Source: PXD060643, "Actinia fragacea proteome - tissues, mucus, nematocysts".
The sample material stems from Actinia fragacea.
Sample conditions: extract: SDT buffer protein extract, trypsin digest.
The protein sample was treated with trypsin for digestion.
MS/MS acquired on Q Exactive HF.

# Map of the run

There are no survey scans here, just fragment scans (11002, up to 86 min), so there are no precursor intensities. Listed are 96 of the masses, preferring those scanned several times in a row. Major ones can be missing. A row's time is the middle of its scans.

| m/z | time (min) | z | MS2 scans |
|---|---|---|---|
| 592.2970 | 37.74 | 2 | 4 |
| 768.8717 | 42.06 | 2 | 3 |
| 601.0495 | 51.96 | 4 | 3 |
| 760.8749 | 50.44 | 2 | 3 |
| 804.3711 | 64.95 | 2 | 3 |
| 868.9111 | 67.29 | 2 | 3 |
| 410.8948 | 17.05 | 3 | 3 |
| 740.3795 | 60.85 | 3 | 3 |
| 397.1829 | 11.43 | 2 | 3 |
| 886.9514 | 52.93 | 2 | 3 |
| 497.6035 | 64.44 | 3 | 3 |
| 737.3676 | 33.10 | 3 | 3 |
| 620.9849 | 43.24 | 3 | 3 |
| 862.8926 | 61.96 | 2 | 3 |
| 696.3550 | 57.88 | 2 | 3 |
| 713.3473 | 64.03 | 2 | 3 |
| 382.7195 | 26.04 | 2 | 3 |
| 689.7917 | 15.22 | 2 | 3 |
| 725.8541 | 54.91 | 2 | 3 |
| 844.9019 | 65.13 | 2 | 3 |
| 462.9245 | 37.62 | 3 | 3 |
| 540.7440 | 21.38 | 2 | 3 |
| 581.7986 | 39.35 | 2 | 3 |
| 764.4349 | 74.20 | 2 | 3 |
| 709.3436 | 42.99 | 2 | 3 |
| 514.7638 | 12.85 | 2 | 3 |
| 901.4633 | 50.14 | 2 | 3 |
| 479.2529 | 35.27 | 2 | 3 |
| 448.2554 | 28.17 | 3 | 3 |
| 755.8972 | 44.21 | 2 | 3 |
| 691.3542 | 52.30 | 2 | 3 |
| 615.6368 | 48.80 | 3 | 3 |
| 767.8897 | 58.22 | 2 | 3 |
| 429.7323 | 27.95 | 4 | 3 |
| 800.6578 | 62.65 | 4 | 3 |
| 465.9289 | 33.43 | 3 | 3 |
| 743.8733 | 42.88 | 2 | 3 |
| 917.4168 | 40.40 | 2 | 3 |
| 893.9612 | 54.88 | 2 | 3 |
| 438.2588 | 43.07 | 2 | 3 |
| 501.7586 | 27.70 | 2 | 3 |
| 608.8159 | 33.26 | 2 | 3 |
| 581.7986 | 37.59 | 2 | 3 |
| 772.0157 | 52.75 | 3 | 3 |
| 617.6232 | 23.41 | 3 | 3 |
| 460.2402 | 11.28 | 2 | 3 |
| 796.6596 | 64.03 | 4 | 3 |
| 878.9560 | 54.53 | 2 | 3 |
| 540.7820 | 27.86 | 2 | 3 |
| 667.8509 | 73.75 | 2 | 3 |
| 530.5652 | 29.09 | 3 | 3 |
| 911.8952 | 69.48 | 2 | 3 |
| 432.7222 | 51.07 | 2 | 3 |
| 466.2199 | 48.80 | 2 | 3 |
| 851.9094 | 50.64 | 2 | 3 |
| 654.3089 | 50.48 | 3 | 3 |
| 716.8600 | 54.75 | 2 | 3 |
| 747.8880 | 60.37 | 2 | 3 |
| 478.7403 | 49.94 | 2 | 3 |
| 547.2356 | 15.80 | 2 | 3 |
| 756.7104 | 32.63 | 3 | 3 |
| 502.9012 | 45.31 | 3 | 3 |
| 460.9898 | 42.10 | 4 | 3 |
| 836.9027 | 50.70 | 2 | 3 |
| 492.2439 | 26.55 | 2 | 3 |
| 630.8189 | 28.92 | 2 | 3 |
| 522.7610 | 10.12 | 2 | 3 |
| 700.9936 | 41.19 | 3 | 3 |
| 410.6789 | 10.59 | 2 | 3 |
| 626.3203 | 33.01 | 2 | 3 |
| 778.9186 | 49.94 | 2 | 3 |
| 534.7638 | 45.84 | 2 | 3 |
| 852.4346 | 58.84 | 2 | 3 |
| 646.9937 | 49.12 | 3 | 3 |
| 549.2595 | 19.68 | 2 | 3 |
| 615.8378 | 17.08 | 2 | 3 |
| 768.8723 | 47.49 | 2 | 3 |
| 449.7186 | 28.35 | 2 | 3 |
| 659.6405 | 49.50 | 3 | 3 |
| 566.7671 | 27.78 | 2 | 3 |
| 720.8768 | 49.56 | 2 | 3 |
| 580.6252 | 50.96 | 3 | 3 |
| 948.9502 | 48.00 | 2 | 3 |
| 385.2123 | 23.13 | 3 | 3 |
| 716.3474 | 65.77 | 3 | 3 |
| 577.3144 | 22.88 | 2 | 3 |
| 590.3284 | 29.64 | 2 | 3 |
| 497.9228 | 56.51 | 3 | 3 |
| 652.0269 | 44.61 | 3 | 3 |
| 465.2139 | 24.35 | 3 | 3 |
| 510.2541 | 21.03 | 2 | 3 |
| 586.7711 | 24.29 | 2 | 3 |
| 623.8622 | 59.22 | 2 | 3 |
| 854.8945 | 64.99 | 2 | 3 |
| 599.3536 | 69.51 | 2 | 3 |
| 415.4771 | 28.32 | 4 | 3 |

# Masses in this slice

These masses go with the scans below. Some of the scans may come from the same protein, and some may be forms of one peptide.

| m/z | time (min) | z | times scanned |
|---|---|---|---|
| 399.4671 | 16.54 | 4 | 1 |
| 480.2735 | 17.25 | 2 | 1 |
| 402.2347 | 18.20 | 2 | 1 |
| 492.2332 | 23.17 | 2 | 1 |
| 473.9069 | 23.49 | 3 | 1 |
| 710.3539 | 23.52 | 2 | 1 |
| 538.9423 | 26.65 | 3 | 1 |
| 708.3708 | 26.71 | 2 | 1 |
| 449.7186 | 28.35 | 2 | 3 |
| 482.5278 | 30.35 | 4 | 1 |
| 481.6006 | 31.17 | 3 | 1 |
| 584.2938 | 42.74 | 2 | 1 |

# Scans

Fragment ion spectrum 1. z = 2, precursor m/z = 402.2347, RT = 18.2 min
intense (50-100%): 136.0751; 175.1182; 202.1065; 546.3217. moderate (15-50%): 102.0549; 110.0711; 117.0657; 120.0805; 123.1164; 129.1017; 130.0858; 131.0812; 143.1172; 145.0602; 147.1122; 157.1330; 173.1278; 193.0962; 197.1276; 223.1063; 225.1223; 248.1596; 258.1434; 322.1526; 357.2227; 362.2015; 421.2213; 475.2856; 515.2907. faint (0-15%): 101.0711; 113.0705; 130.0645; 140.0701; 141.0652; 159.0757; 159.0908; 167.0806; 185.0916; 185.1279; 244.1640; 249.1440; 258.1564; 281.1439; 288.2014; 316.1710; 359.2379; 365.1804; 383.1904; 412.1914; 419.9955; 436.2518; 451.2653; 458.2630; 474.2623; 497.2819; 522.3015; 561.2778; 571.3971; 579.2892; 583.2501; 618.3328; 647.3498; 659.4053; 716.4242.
Possible sequences: {"SGLALNTK": "99%"}
Fragment assignments: 117.0657 -> a2, 129.1017 -> y1-18, 130.0858 -> y1-17, 145.0602 -> b2, 147.1122 -> y1, 248.1596 -> y2, 258.1434 -> b3, 362.2015 -> y3, 458.2630 -> y4-17, 475.2856 -> y4, 546.3217 -> y5, 659.4053 -> y6, 716.4242 -> y7

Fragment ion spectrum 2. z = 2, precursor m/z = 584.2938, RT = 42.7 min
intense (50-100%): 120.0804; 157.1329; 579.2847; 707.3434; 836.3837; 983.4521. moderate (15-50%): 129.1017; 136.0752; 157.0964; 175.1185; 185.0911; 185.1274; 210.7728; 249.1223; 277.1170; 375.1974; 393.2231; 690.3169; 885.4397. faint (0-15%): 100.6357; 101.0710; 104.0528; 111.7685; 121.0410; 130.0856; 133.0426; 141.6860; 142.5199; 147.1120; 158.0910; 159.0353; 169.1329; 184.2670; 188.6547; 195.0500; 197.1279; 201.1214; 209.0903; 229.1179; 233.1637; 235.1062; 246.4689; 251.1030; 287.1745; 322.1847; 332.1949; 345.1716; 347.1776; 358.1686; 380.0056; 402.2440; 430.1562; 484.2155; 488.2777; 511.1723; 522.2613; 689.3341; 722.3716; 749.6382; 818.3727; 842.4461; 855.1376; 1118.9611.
Possible sequences: {"ALFEQGEAFR": "99%"}
Fragment assignments: 101.0710 -> immonium Q, 120.0804 -> immonium F, 157.1329 -> a2, 158.0910 -> y1-17, 175.1185 -> y1, 185.1274 -> b2, 249.1223 -> int. FE-28, 277.1170 -> int. FE, 322.1847 -> y2, 332.1949 -> b3, 345.1716 -> y6-18^2+, 393.2231 -> y3, 522.2613 -> y4, 579.2847 -> y5, 689.3341 -> y6-18, 690.3169 -> y6-17, 707.3434 -> y6, 818.3727 -> y7-18, 836.3837 -> y7, 983.4521 -> y8

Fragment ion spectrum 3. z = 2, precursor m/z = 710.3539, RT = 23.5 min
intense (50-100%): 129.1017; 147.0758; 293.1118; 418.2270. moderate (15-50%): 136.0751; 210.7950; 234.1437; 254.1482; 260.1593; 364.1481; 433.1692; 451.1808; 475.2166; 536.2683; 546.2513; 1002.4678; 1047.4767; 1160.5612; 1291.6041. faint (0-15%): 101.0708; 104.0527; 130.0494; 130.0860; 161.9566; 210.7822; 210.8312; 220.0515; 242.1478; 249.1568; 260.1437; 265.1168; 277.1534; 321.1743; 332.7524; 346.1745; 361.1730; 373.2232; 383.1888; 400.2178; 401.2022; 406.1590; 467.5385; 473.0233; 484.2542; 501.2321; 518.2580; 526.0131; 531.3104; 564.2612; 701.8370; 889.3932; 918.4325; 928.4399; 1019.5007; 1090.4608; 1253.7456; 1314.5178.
Possible sequences: {"KMIEEEELPSSK": "99%"}
Fragment assignments: 104.0527 -> immonium M, 129.1017 -> y1-18, 130.0860 -> y1-17, 234.1437 -> y2, 260.1437 -> b2, 321.1743 -> y3, 373.2232 -> b3, 400.2178 -> y4-18, 401.2022 -> y4-17, 418.2270 -> y4, 484.2542 -> b4-18, 531.3104 -> y5, 701.8370 -> precursor-17^2+, 889.3932 -> b7, 918.4325 -> y8, 1002.4678 -> b8, 1047.4767 -> y9, 1160.5612 -> y10, 1291.6041 -> y11

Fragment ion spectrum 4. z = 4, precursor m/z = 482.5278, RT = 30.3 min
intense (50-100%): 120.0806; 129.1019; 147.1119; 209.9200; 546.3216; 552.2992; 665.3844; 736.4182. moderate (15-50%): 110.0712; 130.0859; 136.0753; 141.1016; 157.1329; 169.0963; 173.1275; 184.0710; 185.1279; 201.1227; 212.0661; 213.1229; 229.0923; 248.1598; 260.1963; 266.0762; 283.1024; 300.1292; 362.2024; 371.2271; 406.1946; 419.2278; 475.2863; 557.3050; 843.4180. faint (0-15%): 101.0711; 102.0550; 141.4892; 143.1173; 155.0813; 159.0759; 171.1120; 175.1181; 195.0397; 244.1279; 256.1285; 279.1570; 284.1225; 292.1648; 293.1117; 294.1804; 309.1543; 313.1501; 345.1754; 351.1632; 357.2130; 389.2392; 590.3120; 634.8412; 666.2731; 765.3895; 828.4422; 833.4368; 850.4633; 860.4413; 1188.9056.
Against scan 1, this peptide measures about 1123.63 Da heavier. Recurring here: scan 1's y1, y2, y3, y4 and y5.
Possible sequences: {"KDLKDDIKPASGLALNTK": "99%"}
Fragment assignments: 129.1019 -> y1-18, 130.0859 -> y1-17, 147.1119 -> y1, 244.1279 -> b2, 248.1598 -> y2, 256.1285 -> int. PAS, 313.1501 -> int. PASG, 345.1754 -> y3-17, 357.2130 -> b3, 362.2024 -> y3, 475.2863 -> y4, 546.3216 -> y5, 634.8412 -> b12^2+, 828.4422 -> b7

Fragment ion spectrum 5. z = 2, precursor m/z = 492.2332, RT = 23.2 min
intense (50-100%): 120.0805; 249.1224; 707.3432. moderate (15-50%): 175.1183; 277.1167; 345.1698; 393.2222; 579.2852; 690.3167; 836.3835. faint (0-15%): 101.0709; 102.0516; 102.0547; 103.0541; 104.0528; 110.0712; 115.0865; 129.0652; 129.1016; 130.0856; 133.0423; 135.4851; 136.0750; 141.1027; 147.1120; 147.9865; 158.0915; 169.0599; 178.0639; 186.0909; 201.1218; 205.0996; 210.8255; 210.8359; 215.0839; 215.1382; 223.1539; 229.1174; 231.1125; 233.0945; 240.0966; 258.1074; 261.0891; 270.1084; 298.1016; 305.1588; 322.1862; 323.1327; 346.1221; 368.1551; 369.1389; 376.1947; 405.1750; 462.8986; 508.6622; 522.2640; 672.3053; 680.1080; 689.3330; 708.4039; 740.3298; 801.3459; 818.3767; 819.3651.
Compared with scan 2, the neutral mass is about 184.12 Da lighter. The peaks in common include that scan's y1, y2, y3, y4, y5, y6 and y7.
Possible sequences: {"FEQGEAFR": "99%"}
Fragment assignments: 101.0709 -> immonium Q, 102.0547 -> immonium E, 120.0805 -> immonium F, 158.0915 -> y1-17, 175.1183 -> y1, 240.0966 -> int. EQ-18, 249.1224 -> a2, 258.1074 -> int. EQ, 277.1167 -> b2, 305.1588 -> y2-17, 322.1862 -> y2, 345.1698 -> y6-18^2+, 376.1947 -> y3-17, 393.2222 -> y3, 405.1750 -> b3, 522.2640 -> y4, 579.2852 -> y5, 689.3330 -> y6-18, 690.3167 -> y6-17, 707.3432 -> y6, 818.3767 -> y7-18, 819.3651 -> y7-17, 836.3835 -> y7

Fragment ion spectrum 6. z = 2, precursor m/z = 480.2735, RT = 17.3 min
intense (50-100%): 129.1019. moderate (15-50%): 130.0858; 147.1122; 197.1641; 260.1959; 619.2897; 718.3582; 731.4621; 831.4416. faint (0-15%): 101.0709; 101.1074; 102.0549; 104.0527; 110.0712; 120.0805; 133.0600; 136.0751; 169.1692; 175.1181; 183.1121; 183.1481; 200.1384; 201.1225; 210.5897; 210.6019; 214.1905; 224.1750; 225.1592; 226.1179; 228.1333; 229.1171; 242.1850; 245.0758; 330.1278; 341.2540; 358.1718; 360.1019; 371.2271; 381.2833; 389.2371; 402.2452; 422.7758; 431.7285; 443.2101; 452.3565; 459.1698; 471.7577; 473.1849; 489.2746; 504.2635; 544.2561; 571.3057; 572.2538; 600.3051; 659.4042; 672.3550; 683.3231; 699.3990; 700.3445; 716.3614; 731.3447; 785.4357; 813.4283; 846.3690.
Possible sequences: {"KLVDDELK": "99%"}
Fragment assignments: 101.1074 -> a1, 102.0549 -> immonium E, 129.1019 -> y1-18, 130.0858 -> y1-17, 147.1122 -> y1, 214.1905 -> a2, 224.1750 -> b2-18, 225.1592 -> b2-17, 242.1850 -> b2, 245.0758 -> int. DE, 260.1959 -> y2, 330.1278 -> int. VDD, 341.2540 -> b3, 360.1019 -> int. DDE, 371.2271 -> y3-18, 389.2371 -> y3, 443.2101 -> int. LVDD, 459.1698 -> int. VDDE, 471.7577 -> precursor-17^2+, 473.1849 -> int. DDEL, 504.2635 -> y4, 571.3057 -> b5, 619.2897 -> y5, 672.3550 -> a6, 683.3231 -> b6-17, 700.3445 -> b6, 718.3582 -> y6, 785.4357 -> a7, 813.4283 -> b7, 831.4416 -> y7

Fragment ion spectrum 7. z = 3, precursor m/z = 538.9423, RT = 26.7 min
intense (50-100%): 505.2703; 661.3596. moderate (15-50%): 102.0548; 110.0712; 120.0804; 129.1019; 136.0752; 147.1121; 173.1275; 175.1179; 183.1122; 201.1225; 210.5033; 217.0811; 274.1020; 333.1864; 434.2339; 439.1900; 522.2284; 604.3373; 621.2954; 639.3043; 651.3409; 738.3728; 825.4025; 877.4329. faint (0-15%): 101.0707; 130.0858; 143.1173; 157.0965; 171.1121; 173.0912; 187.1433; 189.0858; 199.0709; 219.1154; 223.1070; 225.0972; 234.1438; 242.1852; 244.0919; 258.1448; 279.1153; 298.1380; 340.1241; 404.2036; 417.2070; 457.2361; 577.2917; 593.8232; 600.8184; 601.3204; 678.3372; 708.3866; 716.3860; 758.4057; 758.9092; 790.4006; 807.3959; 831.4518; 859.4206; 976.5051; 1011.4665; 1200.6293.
Possible sequences: {"SHDVTVVSEGVATASR": "99%"}
Fragment assignments: 102.0548 -> immonium E, 110.0712 -> immonium H, 129.1019 -> int. GV-28, 143.1173 -> int. VA-28, 157.0965 -> int. GV, 171.1121 -> int. VA, 173.0912 -> int. AT, 173.1275 -> int. VT-28, 175.1179 -> y1, 183.1122 -> int. VT-18, 189.0858 -> int. SE-28, 199.0709 -> int. SE-18, 201.1225 -> int. VT, 217.0811 -> int. SE, 225.0972 -> b2, 274.1020 -> int. SEG, 333.1864 -> y3, 340.1241 -> b3, 404.2036 -> b8-18^2+, 417.2070 -> y4-17, 434.2339 -> y4, 439.1900 -> b4, 505.2703 -> y5, 522.2284 -> b5-18, 604.3373 -> y6, 621.2954 -> b6-18, 639.3043 -> b6, 661.3596 -> y7, 738.3728 -> b7, 790.4006 -> y8, 807.3959 -> b8-18, 825.4025 -> b8, 859.4206 -> y9-18, 877.4329 -> y9, 976.5051 -> y10, 1011.4665 -> b10

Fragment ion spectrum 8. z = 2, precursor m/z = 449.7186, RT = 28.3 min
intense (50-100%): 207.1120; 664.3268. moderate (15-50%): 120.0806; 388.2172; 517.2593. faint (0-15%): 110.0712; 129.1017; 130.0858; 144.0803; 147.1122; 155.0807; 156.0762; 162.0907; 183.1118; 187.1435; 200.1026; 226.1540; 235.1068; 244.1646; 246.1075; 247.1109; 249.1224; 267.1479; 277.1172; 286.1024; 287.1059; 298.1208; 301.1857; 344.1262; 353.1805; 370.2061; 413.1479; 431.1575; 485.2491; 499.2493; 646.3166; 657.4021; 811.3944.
Possible sequences: {"SFFESGPK": "99%"}
Fragment assignments: 120.0806 -> immonium F, 129.1017 -> y1-18, 130.0858 -> y1-17, 147.1122 -> y1, 155.0807 -> int. GP, 207.1120 -> a2, 226.1540 -> y2-18, 235.1068 -> b2, 244.1646 -> y2, 249.1224 -> int. FE-28, 277.1172 -> int. FE, 301.1857 -> y3, 370.2061 -> y4-18, 388.2172 -> y4, 499.2493 -> y5-18, 517.2593 -> y5, 646.3166 -> y6-18, 664.3268 -> y6, 811.3944 -> y7

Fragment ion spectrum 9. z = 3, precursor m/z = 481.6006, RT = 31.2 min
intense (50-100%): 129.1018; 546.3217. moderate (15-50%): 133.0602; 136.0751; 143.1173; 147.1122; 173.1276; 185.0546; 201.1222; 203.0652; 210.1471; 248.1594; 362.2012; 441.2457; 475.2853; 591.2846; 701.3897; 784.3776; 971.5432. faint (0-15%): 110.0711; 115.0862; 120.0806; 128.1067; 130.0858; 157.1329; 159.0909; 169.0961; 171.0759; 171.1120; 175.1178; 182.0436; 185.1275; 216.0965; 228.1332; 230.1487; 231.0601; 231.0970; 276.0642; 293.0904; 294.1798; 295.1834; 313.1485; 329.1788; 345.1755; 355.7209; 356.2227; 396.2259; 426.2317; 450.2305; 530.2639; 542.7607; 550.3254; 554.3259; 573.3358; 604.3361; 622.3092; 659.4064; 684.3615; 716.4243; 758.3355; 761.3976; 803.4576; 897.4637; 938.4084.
Relative to scan 4, the neutral mass is about 484.30 Da lighter. Shared peaks include scan 4's y1, y2, y3, y4 and y5.
Possible sequences: {"DDIKPASGLALNTK": "99%"}
Fragment assignments: 129.1018 -> y1-18, 130.0858 -> y1-17, 147.1122 -> y1, 203.0652 -> a2, 216.0965 -> int. ASG, 230.1487 -> y2-18, 231.0601 -> b2, 248.1594 -> y2, 313.1485 -> int. PASG, 329.1788 -> int. LNT, 345.1755 -> y3-17, 362.2012 -> y3, 426.2317 -> int. PASGL, 475.2853 -> y4, 546.3217 -> y5, 550.3254 -> y11^2+, 659.4064 -> y6, 716.4243 -> y7, 784.3776 -> b8, 803.4576 -> y8, 897.4637 -> b9, 971.5432 -> y10

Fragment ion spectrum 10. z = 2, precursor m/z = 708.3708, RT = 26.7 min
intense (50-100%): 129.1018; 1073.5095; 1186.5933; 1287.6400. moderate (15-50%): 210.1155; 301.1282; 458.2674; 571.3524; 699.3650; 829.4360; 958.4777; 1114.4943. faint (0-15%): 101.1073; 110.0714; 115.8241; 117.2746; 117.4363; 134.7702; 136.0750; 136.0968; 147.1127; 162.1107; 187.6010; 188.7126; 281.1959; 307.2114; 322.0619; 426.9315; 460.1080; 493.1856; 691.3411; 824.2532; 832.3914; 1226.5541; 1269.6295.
Possible sequences: {"KTIDEED(me)LPVSR": "60%", "KTIDEE(me)DLPVSR": "30%"}
Same sequence; the site is what is uncertain.
Fragment assignments for the leading candidate: 101.1073 -> a1, 458.2674 -> b4, 571.3524 -> y5, 699.3650 -> precursor-18^2+, 829.4360 -> y7, 958.4777 -> b8, 1073.5095 -> y9, 1186.5933 -> y10, 1269.6295 -> y11-18, 1287.6400 -> y11

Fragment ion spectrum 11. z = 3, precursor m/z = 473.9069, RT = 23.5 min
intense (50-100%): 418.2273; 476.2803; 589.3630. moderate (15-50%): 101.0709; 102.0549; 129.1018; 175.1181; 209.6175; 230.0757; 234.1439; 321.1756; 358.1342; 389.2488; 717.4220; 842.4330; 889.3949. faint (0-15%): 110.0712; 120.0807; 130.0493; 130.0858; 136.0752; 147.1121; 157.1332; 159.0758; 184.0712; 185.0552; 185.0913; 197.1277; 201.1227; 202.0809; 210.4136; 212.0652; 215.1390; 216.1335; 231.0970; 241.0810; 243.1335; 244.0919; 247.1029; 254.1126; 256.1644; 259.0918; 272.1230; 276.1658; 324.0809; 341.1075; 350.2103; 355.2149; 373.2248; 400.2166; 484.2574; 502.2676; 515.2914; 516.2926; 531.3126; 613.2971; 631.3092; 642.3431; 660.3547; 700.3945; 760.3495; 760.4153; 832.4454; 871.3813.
The same neutral mass as scan 3, in a different charge state and at about the same time. Shared peaks include scan 3's b3, b7, y2, y3, y4 and y5.
Possible sequences: {"KMIEEEELPSSK": "99%"}
Fragment assignments: 102.0549 -> immonium E, 129.1018 -> y1-18, 130.0858 -> y1-17, 147.1121 -> y1, 209.6175 -> y4^2+, 216.1335 -> y2-18, 234.1439 -> y2, 254.1126 -> int. PSS-18, 272.1230 -> int. PSS, 321.1756 -> y3, 355.2149 -> b3-18, 373.2248 -> b3, 400.2166 -> y4-18, 418.2273 -> y4, 484.2574 -> b4-18, 502.2676 -> b4, 531.3126 -> y5, 613.2971 -> b5-18, 631.3092 -> b5, 642.3431 -> y6-18, 660.3547 -> y6, 760.3495 -> b6, 871.3813 -> b7-18, 889.3949 -> b7

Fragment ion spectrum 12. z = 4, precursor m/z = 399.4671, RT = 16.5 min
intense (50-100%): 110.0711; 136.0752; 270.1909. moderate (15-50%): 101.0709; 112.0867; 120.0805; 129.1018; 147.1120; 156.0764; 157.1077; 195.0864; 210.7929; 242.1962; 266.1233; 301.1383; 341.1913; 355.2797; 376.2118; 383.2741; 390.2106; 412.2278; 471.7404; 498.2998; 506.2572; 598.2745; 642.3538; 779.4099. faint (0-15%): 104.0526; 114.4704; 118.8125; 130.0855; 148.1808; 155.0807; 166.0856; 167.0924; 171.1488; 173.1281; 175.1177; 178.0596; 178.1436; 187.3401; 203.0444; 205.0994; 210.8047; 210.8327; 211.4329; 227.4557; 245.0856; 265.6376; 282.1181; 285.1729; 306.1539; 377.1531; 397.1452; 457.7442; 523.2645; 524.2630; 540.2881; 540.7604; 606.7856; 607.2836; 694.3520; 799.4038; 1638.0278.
Possible sequences: {"RLIDSGHYIQAGHK": "99%"}
Fragment assignments: 101.0709 -> immonium Q, 110.0711 -> immonium H, 112.0867 -> immonium R-17, 129.1018 -> y1-18, 130.0855 -> y1-17, 136.0752 -> immonium Y, 147.1120 -> y1, 167.0924 -> int. GH-28, 195.0864 -> int. GH, 242.1962 -> a2, 266.1233 -> int. AGH, 270.1909 -> b2, 282.1181 -> int. SGH, 341.1913 -> y3, 355.2797 -> a3, 383.2741 -> b3, 390.2106 -> b7^2+, 397.1452 -> int. DSGH, 412.2278 -> y4, 471.7404 -> b8^2+, 498.2998 -> b4, 523.2645 -> y5-17, 540.2881 -> y5, 540.7604 -> y10-17^2+, 598.2745 -> y11-17^2+, 606.7856 -> y11^2+, 607.2836 -> y11^2+ iso1, 642.3538 -> b6, 779.4099 -> b7, 799.4038 -> y7-17

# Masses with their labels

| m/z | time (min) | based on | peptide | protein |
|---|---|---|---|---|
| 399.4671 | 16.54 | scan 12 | RLIDSGHYIQAGHK | Uncharacterized protein LOC116287130 isoform X1 (A0A6P8HAV6) |
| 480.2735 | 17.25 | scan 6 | KLVDDELK | Uncharacterized protein LOC116287130 isoform X1 (A0A6P8HAV6) |
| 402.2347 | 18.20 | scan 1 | SGLALNTK | Uncharacterized protein LOC116287130 isoform X1 (A0A6P8HAV6) |
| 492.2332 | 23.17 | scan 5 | FEQGEAFR | Uncharacterized protein LOC116287130 isoform X1 (A0A6P8HAV6) |
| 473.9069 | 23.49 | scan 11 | KMIEEEELPSSK | Uncharacterized protein LOC116287130 isoform X1 (A0A6P8HAV6) |
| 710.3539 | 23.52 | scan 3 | KMIEEEELPSSK | Uncharacterized protein LOC116287130 isoform X1 (A0A6P8HAV6) |
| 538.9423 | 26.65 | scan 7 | SHDVTVVSEGVATASR | Uncharacterized protein LOC116287130 isoform X1 (A0A6P8HAV6) |
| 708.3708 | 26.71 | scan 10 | KTIDEED(me)LPVSR (site uncertain) | Uncharacterized protein LOC116287130 isoform X1 (A0A6P8HAV6) |
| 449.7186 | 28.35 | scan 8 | SFFESGPK | Uncharacterized protein LOC116287130 isoform X1 (A0A6P8HAV6) |
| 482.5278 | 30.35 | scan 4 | KDLKDDIKPASGLALNTK | Uncharacterized protein LOC116287130 isoform X1 (A0A6P8HAV6) |
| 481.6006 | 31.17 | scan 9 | DDIKPASGLALNTK | Uncharacterized protein LOC116287130 isoform X1 (A0A6P8HAV6) |
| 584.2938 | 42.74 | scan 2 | ALFEQGEAFR | Uncharacterized protein LOC116287130 isoform X1 (A0A6P8HAV6) |

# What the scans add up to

- Scans 1, 2, 3, 4, 5, 6, 7, 8, 9, 10, 11 and 12: 11 peptides of Uncharacterized protein LOC116287130 isoform X1 (LOC116287130, A0A6P8HAV6, Actinia tenebrosa). These scans cover residues 79-94, 172-189, 255-264, 321-328, 431-438, 494-505, 526-537 and 545-558 of its 892 residues.